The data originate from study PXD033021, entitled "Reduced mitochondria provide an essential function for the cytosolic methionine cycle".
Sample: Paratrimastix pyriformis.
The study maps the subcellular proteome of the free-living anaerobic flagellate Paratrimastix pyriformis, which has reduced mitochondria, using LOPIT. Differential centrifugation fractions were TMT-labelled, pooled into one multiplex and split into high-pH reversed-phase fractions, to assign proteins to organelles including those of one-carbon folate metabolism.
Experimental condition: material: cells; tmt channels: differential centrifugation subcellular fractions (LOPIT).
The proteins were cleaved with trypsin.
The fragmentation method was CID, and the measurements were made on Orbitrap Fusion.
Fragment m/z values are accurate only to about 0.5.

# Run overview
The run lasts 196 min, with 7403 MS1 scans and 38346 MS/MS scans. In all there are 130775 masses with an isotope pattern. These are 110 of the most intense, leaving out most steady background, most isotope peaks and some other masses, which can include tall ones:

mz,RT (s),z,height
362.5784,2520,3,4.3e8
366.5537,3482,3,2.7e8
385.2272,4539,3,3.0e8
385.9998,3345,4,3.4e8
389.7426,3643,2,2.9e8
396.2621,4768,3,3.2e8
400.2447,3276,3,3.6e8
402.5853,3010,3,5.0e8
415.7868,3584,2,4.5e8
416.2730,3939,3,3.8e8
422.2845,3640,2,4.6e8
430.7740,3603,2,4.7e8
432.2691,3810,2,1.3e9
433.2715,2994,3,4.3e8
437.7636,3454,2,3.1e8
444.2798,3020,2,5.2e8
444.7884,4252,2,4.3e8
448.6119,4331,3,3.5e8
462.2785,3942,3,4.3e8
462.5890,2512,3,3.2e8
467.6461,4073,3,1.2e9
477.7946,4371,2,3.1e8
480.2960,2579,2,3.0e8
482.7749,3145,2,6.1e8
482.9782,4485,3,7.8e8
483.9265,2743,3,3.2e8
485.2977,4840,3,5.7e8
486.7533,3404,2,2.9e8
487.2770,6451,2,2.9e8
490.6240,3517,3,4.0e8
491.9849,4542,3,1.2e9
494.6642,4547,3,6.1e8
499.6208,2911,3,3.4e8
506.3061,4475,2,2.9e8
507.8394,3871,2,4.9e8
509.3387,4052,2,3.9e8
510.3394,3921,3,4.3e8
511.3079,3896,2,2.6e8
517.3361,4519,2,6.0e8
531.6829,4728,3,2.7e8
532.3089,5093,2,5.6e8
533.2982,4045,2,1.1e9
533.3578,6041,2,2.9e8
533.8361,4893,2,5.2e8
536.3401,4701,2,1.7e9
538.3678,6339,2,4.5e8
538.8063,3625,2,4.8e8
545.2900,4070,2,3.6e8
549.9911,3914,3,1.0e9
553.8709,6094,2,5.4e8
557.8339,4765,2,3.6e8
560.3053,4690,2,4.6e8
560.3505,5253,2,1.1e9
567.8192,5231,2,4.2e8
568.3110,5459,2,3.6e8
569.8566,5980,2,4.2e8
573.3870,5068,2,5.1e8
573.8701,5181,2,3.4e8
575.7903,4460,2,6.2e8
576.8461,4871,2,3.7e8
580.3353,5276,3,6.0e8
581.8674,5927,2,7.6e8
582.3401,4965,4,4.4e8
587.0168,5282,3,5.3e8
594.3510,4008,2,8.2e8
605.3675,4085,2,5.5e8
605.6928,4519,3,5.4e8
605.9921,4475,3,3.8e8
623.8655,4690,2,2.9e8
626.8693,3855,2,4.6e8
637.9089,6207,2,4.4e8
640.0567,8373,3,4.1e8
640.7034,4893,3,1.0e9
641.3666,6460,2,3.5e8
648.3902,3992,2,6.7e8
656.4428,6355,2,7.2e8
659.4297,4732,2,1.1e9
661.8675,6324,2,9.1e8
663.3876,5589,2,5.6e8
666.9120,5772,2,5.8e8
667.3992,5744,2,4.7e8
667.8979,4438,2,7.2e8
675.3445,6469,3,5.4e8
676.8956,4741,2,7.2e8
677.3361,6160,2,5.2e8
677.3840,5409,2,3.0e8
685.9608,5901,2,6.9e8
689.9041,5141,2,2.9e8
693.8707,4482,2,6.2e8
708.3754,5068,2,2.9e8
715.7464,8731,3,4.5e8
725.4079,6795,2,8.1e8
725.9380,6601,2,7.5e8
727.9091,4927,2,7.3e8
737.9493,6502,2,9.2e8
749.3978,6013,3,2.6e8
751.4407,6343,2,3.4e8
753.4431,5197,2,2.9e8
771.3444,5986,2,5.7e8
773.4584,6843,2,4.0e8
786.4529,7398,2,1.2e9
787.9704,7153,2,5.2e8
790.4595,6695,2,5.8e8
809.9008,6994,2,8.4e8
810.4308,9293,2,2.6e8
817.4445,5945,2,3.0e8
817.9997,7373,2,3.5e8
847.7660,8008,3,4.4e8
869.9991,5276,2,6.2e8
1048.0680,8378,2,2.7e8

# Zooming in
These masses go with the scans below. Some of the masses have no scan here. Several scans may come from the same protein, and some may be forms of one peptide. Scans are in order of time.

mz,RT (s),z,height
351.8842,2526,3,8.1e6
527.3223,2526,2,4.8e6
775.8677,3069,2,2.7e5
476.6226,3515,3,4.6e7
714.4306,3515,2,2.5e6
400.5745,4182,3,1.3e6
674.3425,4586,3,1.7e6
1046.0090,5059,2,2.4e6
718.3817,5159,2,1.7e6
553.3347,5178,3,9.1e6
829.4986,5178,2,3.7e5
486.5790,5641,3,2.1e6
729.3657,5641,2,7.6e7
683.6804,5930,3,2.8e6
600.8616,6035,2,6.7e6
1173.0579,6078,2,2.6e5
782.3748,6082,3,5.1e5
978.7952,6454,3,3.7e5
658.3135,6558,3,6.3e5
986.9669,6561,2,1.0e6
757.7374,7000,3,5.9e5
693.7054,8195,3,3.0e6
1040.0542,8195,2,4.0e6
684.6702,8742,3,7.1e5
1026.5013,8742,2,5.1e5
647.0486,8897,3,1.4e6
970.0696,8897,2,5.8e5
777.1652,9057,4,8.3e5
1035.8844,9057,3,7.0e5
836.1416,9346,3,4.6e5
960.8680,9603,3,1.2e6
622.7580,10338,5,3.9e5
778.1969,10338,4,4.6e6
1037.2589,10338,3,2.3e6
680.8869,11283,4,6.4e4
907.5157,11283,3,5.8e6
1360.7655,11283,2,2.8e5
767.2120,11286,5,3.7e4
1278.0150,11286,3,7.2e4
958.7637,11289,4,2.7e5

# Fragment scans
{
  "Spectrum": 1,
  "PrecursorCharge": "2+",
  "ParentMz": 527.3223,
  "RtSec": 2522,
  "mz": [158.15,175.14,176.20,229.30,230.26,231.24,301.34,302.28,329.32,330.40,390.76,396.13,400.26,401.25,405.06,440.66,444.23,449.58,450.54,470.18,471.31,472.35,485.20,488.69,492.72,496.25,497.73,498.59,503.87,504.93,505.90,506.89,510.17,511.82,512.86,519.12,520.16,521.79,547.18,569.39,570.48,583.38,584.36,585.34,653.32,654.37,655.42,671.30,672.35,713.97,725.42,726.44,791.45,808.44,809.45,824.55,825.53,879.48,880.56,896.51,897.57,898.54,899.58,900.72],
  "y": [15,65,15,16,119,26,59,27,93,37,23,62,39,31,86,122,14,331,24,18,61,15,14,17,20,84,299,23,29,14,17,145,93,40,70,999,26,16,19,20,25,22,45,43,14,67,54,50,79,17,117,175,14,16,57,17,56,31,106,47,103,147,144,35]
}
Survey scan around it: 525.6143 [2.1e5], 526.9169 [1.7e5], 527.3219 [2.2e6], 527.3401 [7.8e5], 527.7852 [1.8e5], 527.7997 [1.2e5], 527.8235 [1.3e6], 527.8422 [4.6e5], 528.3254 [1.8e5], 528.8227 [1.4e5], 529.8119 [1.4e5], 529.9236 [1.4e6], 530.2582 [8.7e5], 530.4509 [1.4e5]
Leading candidate: [+229.1629]-VAALSHAR (prob. 99%)
Assigned peaks: 175.14 is y1 | 301.34 is a1 | 329.32 is b1 | 400.26 is b2 | 471.31 is b3 | 472.35 is b3+i | 583.38 is y5 | 584.36 is b4 | 654.37 is y6 | 671.30 is b5 | 725.42 is y7 | 879.48 is b7

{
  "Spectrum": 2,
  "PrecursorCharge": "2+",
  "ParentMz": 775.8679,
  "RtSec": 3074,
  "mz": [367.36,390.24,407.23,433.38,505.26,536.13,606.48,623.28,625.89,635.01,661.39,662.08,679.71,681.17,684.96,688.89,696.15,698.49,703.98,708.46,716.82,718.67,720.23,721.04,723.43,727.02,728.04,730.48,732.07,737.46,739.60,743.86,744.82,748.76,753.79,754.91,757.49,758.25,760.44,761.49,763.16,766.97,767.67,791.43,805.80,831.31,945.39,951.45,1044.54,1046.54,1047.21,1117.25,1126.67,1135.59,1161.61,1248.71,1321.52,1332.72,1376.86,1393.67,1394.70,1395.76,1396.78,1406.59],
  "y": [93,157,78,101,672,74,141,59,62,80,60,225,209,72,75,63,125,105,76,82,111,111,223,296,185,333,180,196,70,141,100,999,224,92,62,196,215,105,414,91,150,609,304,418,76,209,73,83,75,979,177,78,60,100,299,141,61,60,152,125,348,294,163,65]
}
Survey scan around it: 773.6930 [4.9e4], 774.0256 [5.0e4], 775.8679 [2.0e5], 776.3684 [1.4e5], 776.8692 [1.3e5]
Leading candidate: [+229.1629]-C[+57.0215]DTNAPSC[+57.0215]LQR (prob. 99%)
Assigned peaks: 390.24 is b1 | 407.23 is y7-H2O^2 | 505.26 is b2 | 720.23 is b4 | 760.44 is y6 | 761.49 is y6+i | 766.97 is p-H2O^2 | 791.43 is b5 | 831.31 is y7 | 945.39 is y8 | 1046.54 is y9 | 1135.59 is b8 | 1161.61 is y10 | 1248.71 is b9

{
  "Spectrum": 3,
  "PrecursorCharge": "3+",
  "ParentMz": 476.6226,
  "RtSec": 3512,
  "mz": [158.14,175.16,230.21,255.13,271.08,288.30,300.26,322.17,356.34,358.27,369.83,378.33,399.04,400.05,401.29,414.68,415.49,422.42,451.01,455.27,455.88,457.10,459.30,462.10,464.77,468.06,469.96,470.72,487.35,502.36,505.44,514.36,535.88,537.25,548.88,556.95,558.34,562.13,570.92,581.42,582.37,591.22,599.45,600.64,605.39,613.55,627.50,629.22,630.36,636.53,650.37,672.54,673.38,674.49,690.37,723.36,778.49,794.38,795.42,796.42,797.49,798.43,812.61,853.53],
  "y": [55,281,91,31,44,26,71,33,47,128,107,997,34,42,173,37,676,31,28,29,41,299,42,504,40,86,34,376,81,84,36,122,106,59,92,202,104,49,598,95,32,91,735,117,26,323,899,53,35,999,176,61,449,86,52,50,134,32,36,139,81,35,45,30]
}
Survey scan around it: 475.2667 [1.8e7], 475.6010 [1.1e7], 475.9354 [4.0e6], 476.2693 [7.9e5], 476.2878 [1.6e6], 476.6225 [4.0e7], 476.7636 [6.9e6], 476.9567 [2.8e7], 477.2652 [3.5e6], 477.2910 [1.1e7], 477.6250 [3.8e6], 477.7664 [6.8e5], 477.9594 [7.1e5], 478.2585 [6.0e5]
Leading candidate: [+229.1629]-QVTDRPTLIR (prob. 99%)
Assigned peaks: 158.14 is y1-NH3 | 175.16 is y1 | 288.30 is y2 | 300.26 is y5^2 | 358.27 is b1 | 378.33 is y6^2 | 401.29 is y3 | 415.49 is b5^2 | 470.72 is p-H2O^3 | 502.36 is y4 | 514.36 is b7^2 | 535.88 is y9^2 | 558.34 is b3 | 570.92 is b8^2 | 581.42 is y5-H2O | 599.45 is y5 | 600.64 is y5+i | 627.50 is b9^2 | 673.38 is b4 | 674.49 is b4+i | 853.53 is y7-NH3

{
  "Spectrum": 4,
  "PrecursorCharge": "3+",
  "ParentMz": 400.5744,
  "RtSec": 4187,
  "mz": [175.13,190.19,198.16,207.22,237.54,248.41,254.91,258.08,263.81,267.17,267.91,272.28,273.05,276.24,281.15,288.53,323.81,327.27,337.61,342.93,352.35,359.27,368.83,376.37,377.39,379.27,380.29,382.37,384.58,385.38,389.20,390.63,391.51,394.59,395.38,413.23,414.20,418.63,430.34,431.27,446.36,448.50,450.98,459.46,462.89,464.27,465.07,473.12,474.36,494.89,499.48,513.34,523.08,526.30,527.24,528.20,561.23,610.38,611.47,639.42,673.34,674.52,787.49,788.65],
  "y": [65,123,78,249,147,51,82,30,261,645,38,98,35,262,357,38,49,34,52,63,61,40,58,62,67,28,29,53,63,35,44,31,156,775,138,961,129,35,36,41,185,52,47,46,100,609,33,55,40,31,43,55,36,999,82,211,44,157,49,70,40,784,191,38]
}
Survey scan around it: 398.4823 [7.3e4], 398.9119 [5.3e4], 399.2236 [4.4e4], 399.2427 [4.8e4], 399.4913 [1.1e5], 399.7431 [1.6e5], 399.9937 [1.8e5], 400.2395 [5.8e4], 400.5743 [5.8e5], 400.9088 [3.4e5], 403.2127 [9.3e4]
Leading candidate: [+229.1629]-FSPILHTR (prob. 99%)
Assigned peaks: 175.13 is y1 | 207.22 is y3^2 | 263.81 is y4^2 | 276.24 is y2 | 281.15 is b3^2 | 368.83 is y6^2 | 377.39 is b1 | 413.23 is y3 | 414.20 is y3+i | 446.36 is b2-H2O | 462.89 is b6^2 | 464.27 is b2 | 465.07 is b2+i | 513.34 is b7^2 | 526.30 is y4 | 527.24 is y4+i | 561.23 is b3 | 639.42 is y5 | 674.52 is b4 | 787.49 is b5 | 788.65 is b5+i

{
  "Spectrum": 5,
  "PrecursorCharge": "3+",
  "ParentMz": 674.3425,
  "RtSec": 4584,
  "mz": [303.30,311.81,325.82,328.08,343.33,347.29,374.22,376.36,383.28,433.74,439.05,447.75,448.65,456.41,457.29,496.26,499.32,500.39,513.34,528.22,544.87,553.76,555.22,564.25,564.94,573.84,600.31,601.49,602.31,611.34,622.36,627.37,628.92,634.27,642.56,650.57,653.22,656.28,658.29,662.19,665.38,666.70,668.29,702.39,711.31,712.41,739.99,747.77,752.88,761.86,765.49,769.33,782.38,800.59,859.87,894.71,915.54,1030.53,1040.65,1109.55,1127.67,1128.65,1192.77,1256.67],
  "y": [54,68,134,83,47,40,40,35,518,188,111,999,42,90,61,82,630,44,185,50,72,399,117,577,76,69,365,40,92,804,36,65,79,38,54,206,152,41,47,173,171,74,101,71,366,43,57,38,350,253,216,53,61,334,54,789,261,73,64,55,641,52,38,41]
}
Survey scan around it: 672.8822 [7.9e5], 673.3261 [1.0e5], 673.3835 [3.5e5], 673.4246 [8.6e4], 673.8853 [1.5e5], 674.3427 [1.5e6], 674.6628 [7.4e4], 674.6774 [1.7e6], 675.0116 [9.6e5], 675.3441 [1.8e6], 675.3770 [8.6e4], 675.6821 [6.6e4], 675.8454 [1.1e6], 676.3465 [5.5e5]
Leading candidate: [+229.1629]-LLGHDEPDDEATPVAGR (prob. 99%)
Assigned peaks: 303.30 is y3 | 325.82 is b4^2 | 343.33 is b1 | 383.28 is b5^2 | 439.05 is b6-H2O^2 | 447.75 is b6^2 | 456.41 is b2 | 496.26 is b7^2 | 499.32 is y5 | 500.39 is y5+i | 513.34 is b3 | 553.76 is b8^2 | 564.25 is y11^2 | 600.31 is y6 | 601.49 is y6+i | 602.31 is b9-H2O^2 | 611.34 is b9^2 | 628.92 is y12^2 | 650.57 is b4 | 711.31 is b11^2 | 752.88 is b12-H2O^2 | 761.86 is b12^2 | 765.49 is b5 | 800.59 is y8 | 894.71 is b6 | 915.54 is y9 | 1030.53 is y10 | 1109.55 is y11-H2O | 1127.67 is y11 | 1128.65 is y11+i | 1256.67 is y12

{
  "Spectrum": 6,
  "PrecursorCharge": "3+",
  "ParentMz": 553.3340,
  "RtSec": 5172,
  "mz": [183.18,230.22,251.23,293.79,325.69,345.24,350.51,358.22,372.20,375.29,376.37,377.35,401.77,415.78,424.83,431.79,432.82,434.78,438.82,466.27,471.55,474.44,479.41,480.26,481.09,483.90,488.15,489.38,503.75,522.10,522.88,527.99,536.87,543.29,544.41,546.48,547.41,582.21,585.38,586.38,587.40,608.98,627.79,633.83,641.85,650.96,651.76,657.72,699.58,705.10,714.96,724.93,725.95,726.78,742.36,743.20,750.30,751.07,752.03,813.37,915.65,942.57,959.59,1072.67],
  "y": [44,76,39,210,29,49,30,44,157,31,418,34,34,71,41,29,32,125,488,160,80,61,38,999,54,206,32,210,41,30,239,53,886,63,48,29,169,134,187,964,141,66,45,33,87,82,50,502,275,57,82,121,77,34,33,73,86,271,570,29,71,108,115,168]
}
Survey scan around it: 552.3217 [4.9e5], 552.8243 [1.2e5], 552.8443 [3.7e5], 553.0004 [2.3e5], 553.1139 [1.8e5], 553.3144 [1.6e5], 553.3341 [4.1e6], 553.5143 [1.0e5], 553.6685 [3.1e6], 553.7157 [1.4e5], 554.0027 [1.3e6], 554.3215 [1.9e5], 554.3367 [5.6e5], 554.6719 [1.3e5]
Leading candidate: [+229.1629]-DRLESELPIK[+229.1629] (prob. 99%)
Assigned peaks: 251.23 is b2^2 | 293.79 is y3^2 | 345.24 is b1 | 350.51 is y4^2 | 372.20 is b4^2 | 376.37 is y1 | 377.35 is y1+i | 415.78 is b5^2 | 438.82 is y9^3 | 480.26 is b6^2 | 489.38 is y2 | 522.88 is y7^2 | 536.87 is b7^2 | 547.41 is p-H2O^3 | 585.38 is b8^2 | 586.38 is y3 or a3 | 641.85 is b9^2 | 657.72 is y9^2 | 699.58 is y4 | 915.65 is y6 | 942.57 is b6-NH3 | 959.59 is b6 | 1072.67 is b7

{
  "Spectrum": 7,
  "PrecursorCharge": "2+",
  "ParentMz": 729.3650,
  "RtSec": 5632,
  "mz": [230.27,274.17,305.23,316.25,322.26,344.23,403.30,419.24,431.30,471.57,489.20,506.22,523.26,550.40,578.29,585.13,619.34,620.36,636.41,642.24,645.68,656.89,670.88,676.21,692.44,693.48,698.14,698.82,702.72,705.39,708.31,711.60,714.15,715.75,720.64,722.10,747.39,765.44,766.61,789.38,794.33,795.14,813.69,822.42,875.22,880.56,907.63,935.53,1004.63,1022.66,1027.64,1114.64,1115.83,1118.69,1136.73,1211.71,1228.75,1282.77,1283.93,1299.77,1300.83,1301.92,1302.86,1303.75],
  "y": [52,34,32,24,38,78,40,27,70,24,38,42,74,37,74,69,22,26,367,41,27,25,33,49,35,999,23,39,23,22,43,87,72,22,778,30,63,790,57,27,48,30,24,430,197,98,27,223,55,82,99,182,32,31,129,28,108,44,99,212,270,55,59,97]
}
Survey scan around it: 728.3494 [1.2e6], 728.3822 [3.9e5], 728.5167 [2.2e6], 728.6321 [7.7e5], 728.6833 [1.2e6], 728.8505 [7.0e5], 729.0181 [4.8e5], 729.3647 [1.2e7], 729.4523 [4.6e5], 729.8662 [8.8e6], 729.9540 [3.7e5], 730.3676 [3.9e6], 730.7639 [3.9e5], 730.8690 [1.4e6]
Leading candidate: [+229.1629]-NSFDEISNFR (prob. 99%)
Assigned peaks: 305.23 is y2-NH3 | 316.25 is a1 | 322.26 is y2 | 344.23 is b1 | 403.30 is a2 | 419.24 is y3-NH3 | 431.30 is b2 | 506.22 is y4-NH3 | 523.26 is y4 | 550.40 is a3 | 578.29 is b3 | 619.34 is y5-NH3 | 636.41 is y5 | 693.48 is b4 | 720.64 is p-H2O^2 | 747.39 is y6-H2O | 765.44 is y6 | 766.61 is y6+i | 822.42 is b5 | 880.56 is y7 | 935.53 is b6 | 1004.63 is b7-H2O | 1022.66 is b7 | 1027.64 is y8 | 1114.64 is y9 | 1115.83 is y9+i | 1118.69 is b8-H2O | 1136.73 is b8 | 1283.93 is b9

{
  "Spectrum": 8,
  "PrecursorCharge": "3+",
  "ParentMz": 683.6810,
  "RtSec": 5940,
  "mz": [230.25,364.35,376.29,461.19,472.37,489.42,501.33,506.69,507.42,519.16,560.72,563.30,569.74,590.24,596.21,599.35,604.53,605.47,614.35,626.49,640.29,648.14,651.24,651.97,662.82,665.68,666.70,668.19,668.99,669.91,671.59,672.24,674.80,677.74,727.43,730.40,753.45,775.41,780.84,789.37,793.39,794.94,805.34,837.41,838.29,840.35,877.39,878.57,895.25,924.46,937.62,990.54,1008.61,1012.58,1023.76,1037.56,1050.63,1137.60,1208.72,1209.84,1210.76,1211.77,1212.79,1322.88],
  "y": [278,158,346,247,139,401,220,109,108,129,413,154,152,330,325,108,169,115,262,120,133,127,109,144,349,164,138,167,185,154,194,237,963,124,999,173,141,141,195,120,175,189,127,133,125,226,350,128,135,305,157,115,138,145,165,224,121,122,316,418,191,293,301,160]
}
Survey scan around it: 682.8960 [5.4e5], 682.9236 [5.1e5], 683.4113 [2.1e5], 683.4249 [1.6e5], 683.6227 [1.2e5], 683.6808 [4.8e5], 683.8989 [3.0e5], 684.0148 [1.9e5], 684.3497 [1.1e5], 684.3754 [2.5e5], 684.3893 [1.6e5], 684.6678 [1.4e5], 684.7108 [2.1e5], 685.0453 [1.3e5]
Leading candidate: [+229.1629]-YTPDSMLTALHEGGATR (prob. 99%)
Assigned peaks: 364.35 is y7^2 | 376.29 is y11^3 | 461.19 is y5 | 506.69 is y10^2 | 560.72 is b8-H2O^2 | 563.30 is y11^2 or a3 | 569.74 is b8^2 | 590.24 is y6 | 596.21 is b9-H2O^2 | 672.24 is y13^2 | 677.74 is p-H2O^3 | 727.43 is y7 | 775.41 is b5-H2O | 793.39 is b5 | 794.94 is b12^2 | 840.35 is y8 | 924.46 is b6 | 1012.58 is y10 | 1037.56 is b7 | 1209.84 is b9 | 1210.76 is b9+i | 1322.88 is b10

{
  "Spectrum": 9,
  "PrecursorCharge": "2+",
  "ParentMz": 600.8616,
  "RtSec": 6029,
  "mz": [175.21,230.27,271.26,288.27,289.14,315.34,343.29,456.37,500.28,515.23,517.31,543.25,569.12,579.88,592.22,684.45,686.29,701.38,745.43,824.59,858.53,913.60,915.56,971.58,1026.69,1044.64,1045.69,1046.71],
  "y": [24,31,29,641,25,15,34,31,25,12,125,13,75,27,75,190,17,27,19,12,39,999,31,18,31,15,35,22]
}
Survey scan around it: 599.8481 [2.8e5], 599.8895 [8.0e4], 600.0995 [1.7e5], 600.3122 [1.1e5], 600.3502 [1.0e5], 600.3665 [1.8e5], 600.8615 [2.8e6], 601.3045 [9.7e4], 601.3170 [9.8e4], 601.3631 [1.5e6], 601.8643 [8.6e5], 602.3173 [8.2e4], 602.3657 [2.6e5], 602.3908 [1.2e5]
Leading candidate: [+229.1629]-LLLDNDIR (prob. 99%)
Assigned peaks: 175.21 is y1 | 271.26 is y2-NH3 | 288.27 is y2 | 315.34 is a1 | 343.29 is b1 | 456.37 is b2 | 500.28 is y4-NH3 | 517.31 is y4 | 684.45 is b4 | 745.43 is y6 | 858.53 is y7 | 913.60 is b6 | 1026.69 is b7

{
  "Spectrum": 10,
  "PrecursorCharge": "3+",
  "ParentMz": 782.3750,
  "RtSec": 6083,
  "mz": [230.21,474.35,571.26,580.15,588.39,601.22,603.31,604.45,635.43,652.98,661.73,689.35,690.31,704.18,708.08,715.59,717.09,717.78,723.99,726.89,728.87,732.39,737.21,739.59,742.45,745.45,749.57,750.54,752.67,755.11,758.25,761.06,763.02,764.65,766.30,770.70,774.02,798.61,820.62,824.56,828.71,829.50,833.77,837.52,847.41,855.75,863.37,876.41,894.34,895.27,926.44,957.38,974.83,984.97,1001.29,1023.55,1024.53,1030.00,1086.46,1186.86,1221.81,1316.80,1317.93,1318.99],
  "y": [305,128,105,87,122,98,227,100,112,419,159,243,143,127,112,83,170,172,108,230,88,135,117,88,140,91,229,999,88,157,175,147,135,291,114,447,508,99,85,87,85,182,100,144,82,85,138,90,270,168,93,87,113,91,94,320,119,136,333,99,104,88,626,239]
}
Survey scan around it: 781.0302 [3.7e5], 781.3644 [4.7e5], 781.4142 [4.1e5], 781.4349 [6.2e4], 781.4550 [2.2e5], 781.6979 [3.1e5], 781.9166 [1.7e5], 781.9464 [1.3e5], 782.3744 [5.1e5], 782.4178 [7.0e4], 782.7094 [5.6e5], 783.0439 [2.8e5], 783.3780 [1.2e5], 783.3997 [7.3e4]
Leading candidate: [+229.1629]-GTLSTPNGDSYEGSFEEGLR (prob. 99%)
Assigned peaks: 474.35 is y4 | 588.39 is b4 | 603.31 is y5 | 604.45 is y5+i | 652.98 is b11-H2O^2 | 689.35 is b5 | 690.31 is b5+i | 732.39 is y6-H2O | 750.54 is y6 | 755.11 is b13^2 | 798.61 is b14^2 | 837.52 is y7 | 876.41 is y8-H2O | 894.34 is y8 | 895.27 is y8+i | 957.38 is b8 | 1001.29 is b17^2 | 1023.55 is y9 | 1024.53 is y9+i | 1086.46 is b19^2

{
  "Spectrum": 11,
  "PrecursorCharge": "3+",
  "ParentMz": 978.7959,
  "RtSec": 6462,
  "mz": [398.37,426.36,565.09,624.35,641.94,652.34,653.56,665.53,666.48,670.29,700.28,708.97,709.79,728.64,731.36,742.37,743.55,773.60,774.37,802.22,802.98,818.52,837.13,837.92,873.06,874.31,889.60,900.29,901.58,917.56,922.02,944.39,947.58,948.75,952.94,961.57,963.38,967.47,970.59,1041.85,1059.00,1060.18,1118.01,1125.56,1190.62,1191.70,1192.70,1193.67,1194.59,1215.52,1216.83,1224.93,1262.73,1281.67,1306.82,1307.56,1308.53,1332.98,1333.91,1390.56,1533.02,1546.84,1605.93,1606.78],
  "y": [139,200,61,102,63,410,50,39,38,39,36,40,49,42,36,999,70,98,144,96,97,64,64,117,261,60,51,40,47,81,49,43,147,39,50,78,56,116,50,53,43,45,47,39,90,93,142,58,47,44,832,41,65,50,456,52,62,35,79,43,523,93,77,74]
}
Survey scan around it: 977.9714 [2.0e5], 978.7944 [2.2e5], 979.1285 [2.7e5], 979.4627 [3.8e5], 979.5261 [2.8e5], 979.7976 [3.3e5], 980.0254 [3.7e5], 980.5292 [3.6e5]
Leading candidate: [+229.1629]-SNC[+57.0215]LNC[+57.0215]TLHSGEAAGWESIQDSIR (prob. 90%)
Assigned peaks: 665.53 is b9^2 | 708.97 is b10^2 | 802.22 is b12^2 | 873.06 is b14^2 | 901.58 is b15^2 | 947.58 is y8 | 948.75 is y8+i | 961.57 is b6-NH3 | 1190.62 is y10 | 1192.70 is b8 | 1193.67 is b8+i | 1605.93 is y15 | 1606.78 is y15+i

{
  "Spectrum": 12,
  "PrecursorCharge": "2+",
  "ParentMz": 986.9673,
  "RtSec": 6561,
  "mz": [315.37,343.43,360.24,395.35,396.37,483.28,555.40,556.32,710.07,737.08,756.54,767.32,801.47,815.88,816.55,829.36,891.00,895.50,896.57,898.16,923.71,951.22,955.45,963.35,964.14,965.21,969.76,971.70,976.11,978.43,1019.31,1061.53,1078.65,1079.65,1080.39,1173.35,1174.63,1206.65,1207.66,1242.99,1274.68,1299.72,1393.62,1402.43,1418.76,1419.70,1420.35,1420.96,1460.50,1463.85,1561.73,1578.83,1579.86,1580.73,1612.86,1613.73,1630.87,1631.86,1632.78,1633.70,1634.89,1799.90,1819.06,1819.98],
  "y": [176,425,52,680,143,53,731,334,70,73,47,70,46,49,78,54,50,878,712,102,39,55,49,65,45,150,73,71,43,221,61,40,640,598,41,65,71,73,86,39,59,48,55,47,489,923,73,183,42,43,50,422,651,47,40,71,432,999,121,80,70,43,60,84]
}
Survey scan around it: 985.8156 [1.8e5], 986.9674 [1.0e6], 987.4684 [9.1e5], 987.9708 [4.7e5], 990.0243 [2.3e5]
Leading candidate: [+229.1629]-LPDGSTYDGAWADGYR (prob. 99%)
Assigned peaks: 315.37 is a1 | 343.43 is b1 | 395.35 is y3 | 396.37 is y3+i | 555.40 is b3 | 556.32 is b3+i | 710.07 is y13^2 | 815.88 is y15^2 | 895.50 is y8 | 1078.65 is b8 | 1206.65 is b10 | 1274.68 is y11 | 1418.76 is y13 | 1463.85 is b12 | 1578.83 is b13 | 1612.86 is y15-H2O | 1613.73 is y15-NH3 | 1630.87 is y15

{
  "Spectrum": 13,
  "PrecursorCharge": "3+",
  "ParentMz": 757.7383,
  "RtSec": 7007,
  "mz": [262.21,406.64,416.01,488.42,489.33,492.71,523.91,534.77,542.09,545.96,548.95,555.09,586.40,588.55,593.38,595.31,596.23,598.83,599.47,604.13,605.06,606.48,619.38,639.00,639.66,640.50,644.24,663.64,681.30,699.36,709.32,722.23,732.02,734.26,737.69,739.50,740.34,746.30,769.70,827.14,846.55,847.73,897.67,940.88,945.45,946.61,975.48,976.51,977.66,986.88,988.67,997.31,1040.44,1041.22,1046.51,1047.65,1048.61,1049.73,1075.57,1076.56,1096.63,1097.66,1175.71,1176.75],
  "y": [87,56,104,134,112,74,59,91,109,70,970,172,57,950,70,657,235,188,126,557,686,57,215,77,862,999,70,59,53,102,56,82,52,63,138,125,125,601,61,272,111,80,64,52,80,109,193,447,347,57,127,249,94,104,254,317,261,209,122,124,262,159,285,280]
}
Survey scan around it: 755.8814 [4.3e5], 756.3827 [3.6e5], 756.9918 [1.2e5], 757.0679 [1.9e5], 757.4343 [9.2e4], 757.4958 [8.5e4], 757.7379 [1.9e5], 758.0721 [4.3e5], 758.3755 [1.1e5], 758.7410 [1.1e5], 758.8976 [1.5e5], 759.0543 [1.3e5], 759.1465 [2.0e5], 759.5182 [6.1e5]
Leading candidate: [+229.1629]-SGLVLFVHNPEDDPIAYR (prob. 98%)
Assigned peaks: 542.09 is b8^2 | 586.40 is b4 | 595.31 is y10^2 | 598.83 is b9^2 | 619.38 is y5 | 699.36 is b5 | 734.26 is y6 | 769.70 is b12^2 | 827.14 is b13^2 | 846.55 is b6 | 945.45 is b7 | 1075.57 is y9

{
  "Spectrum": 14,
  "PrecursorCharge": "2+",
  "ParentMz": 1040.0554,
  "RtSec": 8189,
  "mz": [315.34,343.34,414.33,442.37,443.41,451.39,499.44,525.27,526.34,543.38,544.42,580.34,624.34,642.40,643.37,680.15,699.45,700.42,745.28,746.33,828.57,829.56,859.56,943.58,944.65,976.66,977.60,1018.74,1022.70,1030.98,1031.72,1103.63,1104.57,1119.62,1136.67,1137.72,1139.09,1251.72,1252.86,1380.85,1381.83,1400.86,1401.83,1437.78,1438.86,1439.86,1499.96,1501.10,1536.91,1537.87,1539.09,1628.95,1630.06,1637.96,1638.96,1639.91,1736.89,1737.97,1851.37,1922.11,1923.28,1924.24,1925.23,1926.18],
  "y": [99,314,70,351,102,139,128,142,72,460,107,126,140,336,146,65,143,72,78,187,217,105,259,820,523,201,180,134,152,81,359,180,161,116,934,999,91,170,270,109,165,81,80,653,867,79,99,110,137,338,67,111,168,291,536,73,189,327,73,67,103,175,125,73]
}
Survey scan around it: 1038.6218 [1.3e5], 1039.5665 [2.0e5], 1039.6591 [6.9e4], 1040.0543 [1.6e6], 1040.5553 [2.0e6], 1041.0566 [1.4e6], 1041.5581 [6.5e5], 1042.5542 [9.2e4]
Leading candidate: [+229.1629]-LVTVGEDC[+57.0215]PSLVEYLR (prob. 99%)
Assigned peaks: 315.34 is a1 | 343.34 is b1 | 414.33 is a2 | 442.37 is b2 | 443.41 is b2+i | 451.39 is y3 | 543.38 is b3 | 544.42 is b3+i | 580.34 is y4 | 624.34 is b4-H2O | 642.40 is b4 | 643.37 is b4+i | 699.45 is b5 | 700.42 is b5+i | 828.57 is b6 | 829.56 is b6+i | 943.58 is b7 | 944.65 is b7+i | 976.66 is y8 | 1030.98 is p-H2O^2 | 1103.63 is b8 | 1119.62 is y9-NH3 | 1136.67 is y9 | 1251.72 is y10 | 1380.85 is y11 | 1400.86 is b11 | 1401.83 is b11+i | 1437.78 is y12 | 1499.96 is b12 | 1501.10 is b12+i | 1536.91 is y13 | 1628.95 is b13 | 1637.96 is y14 | 1736.89 is y15

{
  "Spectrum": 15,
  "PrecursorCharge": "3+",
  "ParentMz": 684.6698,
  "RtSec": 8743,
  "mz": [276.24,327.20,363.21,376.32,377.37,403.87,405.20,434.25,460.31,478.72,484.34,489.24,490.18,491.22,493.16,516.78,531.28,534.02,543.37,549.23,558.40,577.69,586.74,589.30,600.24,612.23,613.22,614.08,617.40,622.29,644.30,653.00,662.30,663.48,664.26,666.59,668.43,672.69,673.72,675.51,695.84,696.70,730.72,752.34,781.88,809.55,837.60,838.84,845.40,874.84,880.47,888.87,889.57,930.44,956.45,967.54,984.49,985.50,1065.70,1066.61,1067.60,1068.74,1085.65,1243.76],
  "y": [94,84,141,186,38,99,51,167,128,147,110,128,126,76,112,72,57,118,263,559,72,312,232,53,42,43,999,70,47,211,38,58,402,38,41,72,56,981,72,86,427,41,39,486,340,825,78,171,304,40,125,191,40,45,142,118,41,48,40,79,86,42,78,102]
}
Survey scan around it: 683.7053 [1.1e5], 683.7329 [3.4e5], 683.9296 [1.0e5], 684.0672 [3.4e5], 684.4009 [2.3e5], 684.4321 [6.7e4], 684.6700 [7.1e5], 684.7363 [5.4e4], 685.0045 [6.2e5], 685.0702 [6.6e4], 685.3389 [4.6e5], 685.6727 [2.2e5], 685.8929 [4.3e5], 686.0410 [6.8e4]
Leading candidate: [+229.1629]-MIDYGFESAFLDASTR (prob. 99%)
Assigned peaks: 276.24 is y2 | 363.21 is y3 | 434.25 is y4 | 478.72 is b6^2 | 484.34 is y9^2 | 531.28 is y5-H2O | 543.37 is b7^2 | 549.23 is y5 | 577.69 is b8-H2O^2 | 586.74 is b8^2 | 589.30 is b3 | 613.22 is b9-H2O^2 or y11-H2O^2 | 622.29 is y11^2 or b9^2 | 644.30 is y6-H2O | 662.30 is y6 | 663.48 is y6+i | 695.84 is b10^2 | 752.34 is b11^2 or b4 | 809.55 is y7 or b5 | 845.40 is b13^2 | 880.47 is y8 | 888.87 is b14^2 | 930.44 is b15-H2O^2 | 956.45 is b6 | 967.54 is y9 | 1067.60 is b7-H2O | 1068.74 is b7-H2O+i | 1085.65 is b7 | 1243.76 is y11 or b9

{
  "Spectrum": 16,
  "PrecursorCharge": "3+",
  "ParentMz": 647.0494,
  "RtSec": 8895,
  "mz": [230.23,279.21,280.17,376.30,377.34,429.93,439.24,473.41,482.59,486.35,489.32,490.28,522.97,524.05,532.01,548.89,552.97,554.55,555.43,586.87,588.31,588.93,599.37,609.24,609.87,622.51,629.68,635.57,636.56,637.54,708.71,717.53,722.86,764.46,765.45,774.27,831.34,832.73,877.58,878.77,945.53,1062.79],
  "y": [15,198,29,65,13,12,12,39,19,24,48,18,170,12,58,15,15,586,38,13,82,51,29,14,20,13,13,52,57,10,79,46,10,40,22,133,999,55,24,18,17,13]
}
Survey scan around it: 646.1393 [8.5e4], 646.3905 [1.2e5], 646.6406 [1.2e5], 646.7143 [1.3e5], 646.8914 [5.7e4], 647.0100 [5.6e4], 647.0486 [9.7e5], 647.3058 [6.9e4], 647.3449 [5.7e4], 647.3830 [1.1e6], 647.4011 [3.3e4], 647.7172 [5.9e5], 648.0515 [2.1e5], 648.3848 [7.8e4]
Leading candidate: [+229.1629]-GFDITLSVLQK[+229.1629]PY (prob. 99%)
Assigned peaks: 279.21 is y2 | 473.41 is b7-H2O^2 | 522.97 is b8-H2O^2 | 532.01 is b8^2 | 588.31 is b9^2 | 636.56 is y3 | 637.54 is y3+i | 764.46 is y4 | 765.45 is y4+i | 831.34 is b11^2 | 877.58 is y5

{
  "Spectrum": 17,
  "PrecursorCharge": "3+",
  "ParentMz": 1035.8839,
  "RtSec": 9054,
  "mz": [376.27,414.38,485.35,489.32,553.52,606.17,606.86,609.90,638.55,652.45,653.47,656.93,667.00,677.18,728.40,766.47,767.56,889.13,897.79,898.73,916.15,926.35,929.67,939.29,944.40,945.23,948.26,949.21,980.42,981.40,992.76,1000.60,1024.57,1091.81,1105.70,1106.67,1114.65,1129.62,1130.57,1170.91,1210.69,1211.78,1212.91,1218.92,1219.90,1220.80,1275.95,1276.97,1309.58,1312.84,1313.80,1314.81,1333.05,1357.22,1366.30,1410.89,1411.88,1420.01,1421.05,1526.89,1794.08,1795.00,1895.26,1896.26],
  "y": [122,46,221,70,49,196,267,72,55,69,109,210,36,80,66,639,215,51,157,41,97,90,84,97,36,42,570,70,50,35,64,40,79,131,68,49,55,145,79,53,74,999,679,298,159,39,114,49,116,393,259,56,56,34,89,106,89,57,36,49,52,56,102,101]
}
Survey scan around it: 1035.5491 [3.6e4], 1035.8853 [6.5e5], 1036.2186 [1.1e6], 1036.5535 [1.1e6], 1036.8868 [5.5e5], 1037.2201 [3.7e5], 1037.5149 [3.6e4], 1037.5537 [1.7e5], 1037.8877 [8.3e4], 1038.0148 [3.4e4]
Leading candidate: [+229.1629]-ALAPALPELLGGSC[+57.0215]DVTPSTC[+57.0215]NYLK[+229.1629] (prob. 99%)
Assigned peaks: 376.27 is y1 | 414.38 is b2 | 485.35 is b3 | 489.32 is y2 | 652.45 is y3 | 653.47 is b5 | 656.93 is y9^2 | 667.00 is b12^2 | 766.47 is y4 | 767.56 is y4+i | 897.79 is b16^2 | 916.15 is y14^2 | 926.35 is y5 | 939.29 is b17-H2O^2 | 944.40 is y15^2 | 948.26 is b17^2 | 992.76 is b8 | 1105.70 is b9 | 1106.67 is b9+i | 1114.65 is y7 | 1211.78 is y8 | 1212.91 is y8+i | 1218.92 is b10 or b22-H2O^2 | 1275.95 is b11 | 1276.97 is b11+i | 1309.58 is b23^2 | 1312.84 is y9 | 1313.80 is y9+i | 1333.05 is b12 | 1420.01 is b13 | 1421.05 is b13+i | 1526.89 is y11 | 1794.08 is b16 | 1795.00 is b16+i | 1895.26 is b17 | 1896.26 is b17+i

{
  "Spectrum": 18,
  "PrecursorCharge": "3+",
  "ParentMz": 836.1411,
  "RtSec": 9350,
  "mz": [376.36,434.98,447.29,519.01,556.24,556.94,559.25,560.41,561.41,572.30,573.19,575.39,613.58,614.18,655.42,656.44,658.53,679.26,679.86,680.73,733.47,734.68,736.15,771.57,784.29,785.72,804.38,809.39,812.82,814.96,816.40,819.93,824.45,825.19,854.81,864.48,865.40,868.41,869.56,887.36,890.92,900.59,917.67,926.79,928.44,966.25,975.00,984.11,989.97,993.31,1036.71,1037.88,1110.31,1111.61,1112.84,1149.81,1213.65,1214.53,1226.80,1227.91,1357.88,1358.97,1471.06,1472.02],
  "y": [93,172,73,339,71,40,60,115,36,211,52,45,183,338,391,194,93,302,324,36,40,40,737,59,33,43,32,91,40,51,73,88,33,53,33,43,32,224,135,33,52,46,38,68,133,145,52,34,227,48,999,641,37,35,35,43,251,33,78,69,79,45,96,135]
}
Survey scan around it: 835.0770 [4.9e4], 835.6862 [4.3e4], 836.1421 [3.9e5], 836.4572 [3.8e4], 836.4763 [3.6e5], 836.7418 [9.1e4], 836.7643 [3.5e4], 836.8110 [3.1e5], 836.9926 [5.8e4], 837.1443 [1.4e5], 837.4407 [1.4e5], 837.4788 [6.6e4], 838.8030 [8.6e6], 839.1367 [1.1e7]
Leading candidate: [+229.1629]-ALLQPPYVDMLPAPLVQQQR (prob. 90%)
Assigned peaks: 434.98 is y7^2 | 519.01 is y9^2 | 559.25 is y4 | 575.39 is y10^2 | 614.18 is b9^2 | 655.42 is b4 | 656.44 is b4+i | 658.53 is y5 | 679.86 is b10^2 | 736.15 is b11^2 | 771.57 is y6 | 819.93 is b13^2 | 868.41 is y7 or b14^2 | 926.79 is y16^2 | 1036.71 is y9 | 1037.88 is y9+i | 1111.61 is b8 | 1149.81 is y10 | 1226.80 is b9 | 1227.91 is b9+i | 1357.88 is b10 | 1358.97 is b10+i | 1471.06 is b11

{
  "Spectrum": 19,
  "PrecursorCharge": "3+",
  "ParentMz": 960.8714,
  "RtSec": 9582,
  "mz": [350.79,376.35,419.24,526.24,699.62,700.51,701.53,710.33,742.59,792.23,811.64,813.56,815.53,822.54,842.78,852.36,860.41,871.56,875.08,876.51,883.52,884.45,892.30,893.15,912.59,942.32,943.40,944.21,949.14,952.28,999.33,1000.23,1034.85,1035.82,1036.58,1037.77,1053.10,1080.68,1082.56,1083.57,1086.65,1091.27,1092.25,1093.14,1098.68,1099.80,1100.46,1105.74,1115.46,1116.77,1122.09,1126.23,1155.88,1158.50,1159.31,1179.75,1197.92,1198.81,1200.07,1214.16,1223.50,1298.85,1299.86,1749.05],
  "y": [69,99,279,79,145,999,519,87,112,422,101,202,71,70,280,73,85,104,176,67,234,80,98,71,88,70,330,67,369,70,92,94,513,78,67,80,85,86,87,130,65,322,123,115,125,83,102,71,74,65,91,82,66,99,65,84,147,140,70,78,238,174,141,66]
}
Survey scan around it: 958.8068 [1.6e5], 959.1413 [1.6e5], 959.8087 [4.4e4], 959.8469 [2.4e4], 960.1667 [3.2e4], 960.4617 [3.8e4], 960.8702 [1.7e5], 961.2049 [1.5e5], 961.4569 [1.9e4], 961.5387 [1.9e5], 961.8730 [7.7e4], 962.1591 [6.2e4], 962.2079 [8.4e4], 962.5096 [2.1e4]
Leading candidate: ADLILIATGTEVTPC[+57.0215]VEAAAALPNLK[+229.1629] (prob. 90%)
Assigned peaks: 350.79 is y4^2 | 376.35 is y1 | 526.24 is b5 | 700.51 is y4 | 701.53 is y4+i | 792.23 is y13^2 | 811.64 is b8 | 813.56 is y5 | 842.78 is y14^2 | 892.30 is y15^2 | 999.33 is b20^2 | 1034.85 is b21^2 | 1080.68 is b11-H2O or y9-NH3 | 1091.27 is b22^2 | 1098.68 is b11 | 1099.80 is b11+i | 1122.09 is y20^2 | 1179.75 is b12-H2O | 1298.85 is b13 | 1299.86 is b13+i

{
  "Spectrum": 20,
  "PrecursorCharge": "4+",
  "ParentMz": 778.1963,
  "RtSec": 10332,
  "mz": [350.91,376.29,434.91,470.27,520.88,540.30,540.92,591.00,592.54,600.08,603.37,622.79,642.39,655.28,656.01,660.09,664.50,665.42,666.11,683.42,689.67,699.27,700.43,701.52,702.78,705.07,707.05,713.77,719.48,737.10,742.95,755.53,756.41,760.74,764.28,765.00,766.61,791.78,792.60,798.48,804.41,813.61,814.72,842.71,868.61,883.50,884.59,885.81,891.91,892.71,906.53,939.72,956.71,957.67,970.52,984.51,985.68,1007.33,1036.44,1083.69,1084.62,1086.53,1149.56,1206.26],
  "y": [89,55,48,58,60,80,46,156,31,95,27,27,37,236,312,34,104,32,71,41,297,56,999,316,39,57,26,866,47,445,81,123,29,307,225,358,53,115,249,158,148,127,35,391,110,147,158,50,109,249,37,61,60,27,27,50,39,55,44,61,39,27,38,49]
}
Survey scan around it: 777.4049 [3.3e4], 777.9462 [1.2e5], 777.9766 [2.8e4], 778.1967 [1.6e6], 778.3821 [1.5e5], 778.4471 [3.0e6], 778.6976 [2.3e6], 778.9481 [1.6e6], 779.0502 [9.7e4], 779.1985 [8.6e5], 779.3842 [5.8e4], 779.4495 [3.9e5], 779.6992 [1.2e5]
Compared with scan 19, this peptide measures about 229.16 Da heavier. The peaks in common include scan 19's y1, y4, y4^2, y5, y13^2, y14^2 and y15^2. Moved by the same mass: that scan's b5 to 755.53.
Leading candidate: [+229.1629]-ADLILIATGTEVTPC[+57.0215]VEAAAALPNLK[+229.1629] (prob. 99%)
Assigned peaks: 350.91 is y4^2 | 376.29 is y1 | 600.08 is b10^2 | 603.37 is y3 | 642.39 is b4 | 664.50 is b11^2 | 683.42 is y4-NH3 | 700.43 is y4 | 701.52 is y4+i | 755.53 is b5 | 756.41 is b5+i | 764.28 is b13^2 | 791.78 is y13^2 | 813.61 is y5 | 814.72 is y5+i | 842.71 is y14^2 | 868.61 is b6 | 884.59 is y6 | 891.91 is y15^2 | 939.72 is b7 | 956.71 is y16^2

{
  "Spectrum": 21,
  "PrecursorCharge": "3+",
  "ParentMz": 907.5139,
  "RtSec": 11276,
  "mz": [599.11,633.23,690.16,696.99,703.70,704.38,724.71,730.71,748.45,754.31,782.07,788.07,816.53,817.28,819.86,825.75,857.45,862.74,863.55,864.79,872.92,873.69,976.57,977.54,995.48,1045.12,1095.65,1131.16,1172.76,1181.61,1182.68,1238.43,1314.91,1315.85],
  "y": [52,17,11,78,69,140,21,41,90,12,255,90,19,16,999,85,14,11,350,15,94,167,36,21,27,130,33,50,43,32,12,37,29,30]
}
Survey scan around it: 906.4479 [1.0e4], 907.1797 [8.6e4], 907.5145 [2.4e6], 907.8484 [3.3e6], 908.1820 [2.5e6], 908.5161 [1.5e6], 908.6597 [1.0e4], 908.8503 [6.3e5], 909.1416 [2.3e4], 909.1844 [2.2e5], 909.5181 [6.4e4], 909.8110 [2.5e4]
Leading candidate: [+229.1629]-LAQLFHEQPLPQLPFVTATLLD (prob. 90%)
Assigned peaks: 599.11 is b8^2 | 704.38 is b10^2 | 872.92 is b13^2 | 976.57 is y9 | 977.54 is y9+i | 1314.91 is y12 | 1315.85 is y12+i

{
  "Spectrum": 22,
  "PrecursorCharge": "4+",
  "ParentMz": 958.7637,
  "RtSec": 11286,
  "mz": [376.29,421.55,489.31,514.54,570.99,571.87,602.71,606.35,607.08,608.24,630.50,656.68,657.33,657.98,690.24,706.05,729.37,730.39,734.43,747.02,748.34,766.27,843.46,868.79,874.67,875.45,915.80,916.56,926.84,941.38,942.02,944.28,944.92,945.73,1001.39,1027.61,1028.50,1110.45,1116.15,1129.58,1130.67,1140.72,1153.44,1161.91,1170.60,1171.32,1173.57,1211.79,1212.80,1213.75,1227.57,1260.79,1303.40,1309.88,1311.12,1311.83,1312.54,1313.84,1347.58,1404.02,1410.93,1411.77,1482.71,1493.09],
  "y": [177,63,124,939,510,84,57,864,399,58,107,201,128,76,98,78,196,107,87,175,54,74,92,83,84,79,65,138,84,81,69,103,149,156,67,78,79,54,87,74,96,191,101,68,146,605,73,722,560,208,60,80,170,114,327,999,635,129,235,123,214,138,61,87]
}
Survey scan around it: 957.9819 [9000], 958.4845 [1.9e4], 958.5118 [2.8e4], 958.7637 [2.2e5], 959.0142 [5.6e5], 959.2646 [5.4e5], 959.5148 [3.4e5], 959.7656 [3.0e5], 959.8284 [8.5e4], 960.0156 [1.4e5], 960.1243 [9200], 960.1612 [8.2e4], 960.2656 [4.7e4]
Against scan 17, the neutral mass is about 726.40 Da heavier. Recurring here: that scan's y1, y2 and y9. Shifted by that mass, divided by the ion's charge: scan 17's b2 to 1140.72 (b9 here), b16^2 to 1260.79 (b23^2 here).
Leading candidate: [+229.1629]-LSEAVLNALAPALPELLGGSC[+57.0215]DVTPSTC[+57.0215]NYLK[+229.1629] (prob. 99%)
Assigned peaks: 376.29 is y1 | 489.31 is y2 | 514.54 is y6^2 or b8^2 | 570.99 is b9^2 | 606.35 is y8^2 or b10^2 | 630.50 is b4 | 729.37 is b5 | 730.39 is b5+i | 747.02 is b13^2 | 916.56 is b16^2 | 1140.72 is b9 | 1170.60 is y19^2 | 1211.79 is b10 or y8 | 1260.79 is b23^2 | 1311.12 is y22^2 or b24^2 | 1312.54 is y9 | 1411.77 is y10

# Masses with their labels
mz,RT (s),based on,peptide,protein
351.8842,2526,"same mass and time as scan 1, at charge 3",[+229.1629]-VAALSHAR,transketolase (A0ABQ8UYJ8)
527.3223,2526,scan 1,[+229.1629]-VAALSHAR,transketolase (A0ABQ8UYJ8)
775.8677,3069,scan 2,[+229.1629]-C[+57.0215]DTNAPSC[+57.0215]LQR,Rho-GAP domain-containing protein (A0ABQ8ULJ9)
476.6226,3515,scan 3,[+229.1629]-QVTDRPTLIR,transketolase (A0ABQ8UYJ8)
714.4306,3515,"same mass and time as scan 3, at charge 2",[+229.1629]-QVTDRPTLIR,transketolase (A0ABQ8UYJ8)
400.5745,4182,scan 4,[+229.1629]-FSPILHTR,adenosine deaminase (A0ABQ8UL16)
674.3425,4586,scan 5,[+229.1629]-LLGHDEPDDEATPVAGR,Uncharacterized protein (A0ABQ8UTS5)
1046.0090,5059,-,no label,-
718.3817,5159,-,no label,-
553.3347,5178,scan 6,[+229.1629]-DRLESELPIK[+229.1629],adenosine deaminase (A0ABQ8UL16)
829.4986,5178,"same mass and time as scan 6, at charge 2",[+229.1629]-DRLESELPIK[+229.1629],adenosine deaminase (A0ABQ8UL16)
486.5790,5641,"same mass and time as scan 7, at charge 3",[+229.1629]-NSFDEISNFR,transketolase (A0ABQ8UYJ8)
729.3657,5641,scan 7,[+229.1629]-NSFDEISNFR,transketolase (A0ABQ8UYJ8)
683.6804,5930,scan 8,[+229.1629]-YTPDSMLTALHEGGATR,adenosine deaminase (A0ABQ8UL16)
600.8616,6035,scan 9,[+229.1629]-LLLDNDIR,adenosine deaminase (A0ABQ8UL16)
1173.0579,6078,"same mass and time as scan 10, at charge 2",[+229.1629]-GTLSTPNGDSYEGSFEEGLR,Rho-GAP domain-containing protein (A0ABQ8ULJ9)
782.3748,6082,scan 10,[+229.1629]-GTLSTPNGDSYEGSFEEGLR,Rho-GAP domain-containing protein (A0ABQ8ULJ9)
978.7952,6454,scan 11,[+229.1629]-SNC[+57.0215]LNC[+57.0215]TLHSGEAAGWESIQDSIR,adenosine deaminase (A0ABQ8UL16)
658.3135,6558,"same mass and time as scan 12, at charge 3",[+229.1629]-LPDGSTYDGAWADGYR,Rho-GAP domain-containing protein (A0ABQ8ULJ9)
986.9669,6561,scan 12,[+229.1629]-LPDGSTYDGAWADGYR,Rho-GAP domain-containing protein (A0ABQ8ULJ9)
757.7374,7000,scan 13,[+229.1629]-SGLVLFVHNPEDDPIAYR,adenosine deaminase (A0ABQ8UL16)
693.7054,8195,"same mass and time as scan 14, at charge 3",[+229.1629]-LVTVGEDC[+57.0215]PSLVEYLR,adenosine deaminase (A0ABQ8UL16)
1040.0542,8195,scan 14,[+229.1629]-LVTVGEDC[+57.0215]PSLVEYLR,adenosine deaminase (A0ABQ8UL16)
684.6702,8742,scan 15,[+229.1629]-MIDYGFESAFLDASTR,adenosine deaminase (A0ABQ8UL16)
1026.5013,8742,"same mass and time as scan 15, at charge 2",[+229.1629]-MIDYGFESAFLDASTR,adenosine deaminase (A0ABQ8UL16)
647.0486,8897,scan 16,[+229.1629]-GFDITLSVLQK[+229.1629]PY,adenosine deaminase (A0ABQ8UL16)
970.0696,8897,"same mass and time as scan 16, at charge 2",[+229.1629]-GFDITLSVLQK[+229.1629]PY,adenosine deaminase (A0ABQ8UL16)
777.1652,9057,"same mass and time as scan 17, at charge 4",[+229.1629]-ALAPALPELLGGSC[+57.0215]DVTPSTC[+57.0215]NYLK[+229.1629],transketolase (A0ABQ8UYJ8)
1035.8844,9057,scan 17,[+229.1629]-ALAPALPELLGGSC[+57.0215]DVTPSTC[+57.0215]NYLK[+229.1629],transketolase (A0ABQ8UYJ8)
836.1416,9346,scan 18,[+229.1629]-ALLQPPYVDMLPAPLVQQQR,Uncharacterized protein (A0ABQ8UTS5)
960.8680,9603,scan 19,ADLILIATGTEVTPC[+57.0215]VEAAAALPNLK[+229.1629],transketolase (A0ABQ8UYJ8)
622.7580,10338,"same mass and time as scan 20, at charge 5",[+229.1629]-ADLILIATGTEVTPC[+57.0215]VEAAAALPNLK[+229.1629],transketolase (A0ABQ8UYJ8)
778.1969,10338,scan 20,[+229.1629]-ADLILIATGTEVTPC[+57.0215]VEAAAALPNLK[+229.1629],transketolase (A0ABQ8UYJ8)
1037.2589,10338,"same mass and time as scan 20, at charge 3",[+229.1629]-ADLILIATGTEVTPC[+57.0215]VEAAAALPNLK[+229.1629],transketolase (A0ABQ8UYJ8)
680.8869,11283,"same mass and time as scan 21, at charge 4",[+229.1629]-LAQLFHEQPLPQLPFVTATLLD,transketolase (A0ABQ8UYJ8)
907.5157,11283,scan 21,[+229.1629]-LAQLFHEQPLPQLPFVTATLLD,transketolase (A0ABQ8UYJ8)
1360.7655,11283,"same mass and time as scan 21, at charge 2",[+229.1629]-LAQLFHEQPLPQLPFVTATLLD,transketolase (A0ABQ8UYJ8)
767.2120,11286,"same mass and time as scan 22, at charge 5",[+229.1629]-LSEAVLNALAPALPELLGGSC[+57.0215]DVTPSTC[+57.0215]NYLK[+229.1629],transketolase (A0ABQ8UYJ8)
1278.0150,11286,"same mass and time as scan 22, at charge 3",[+229.1629]-LSEAVLNALAPALPELLGGSC[+57.0215]DVTPSTC[+57.0215]NYLK[+229.1629],transketolase (A0ABQ8UYJ8)
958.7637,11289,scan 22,[+229.1629]-LSEAVLNALAPALPELLGGSC[+57.0215]DVTPSTC[+57.0215]NYLK[+229.1629],transketolase (A0ABQ8UYJ8)

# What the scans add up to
- Scans 1, 3, 7, 17, 19, 20, 21 and 22: 7 peptides of transketolase (PAPYR_458, A0ABQ8UYJ8). These scans cover residues 58-67, 408-417, 537-568, 626-633, 728-753 and 833-854 of its 854 residues.
- Scans 2, 10 and 12: 3 peptides of Rho-GAP domain-containing protein (PAPYR_4921, A0ABQ8ULJ9). These scans cover residues 127-137, 1364-1379 and 1486-1505 of its 2177 residues.
- Scans 4, 6, 8, 9, 11, 13, 14, 15 and 16: 9 peptides of adenosine deaminase (PAPYR_4924, A0ABQ8UL16). These scans cover residues 62-90, 115-122, 205-228, 354-369, 569-596, 649-665 and 714-721 of its 885 residues.
- Scans 5 and 18: 2 peptides of Uncharacterized protein (PAPYR_2803, A0ABQ8UTS5). These scans cover residues 572-588 and 1264-1283 of its 1970 residues.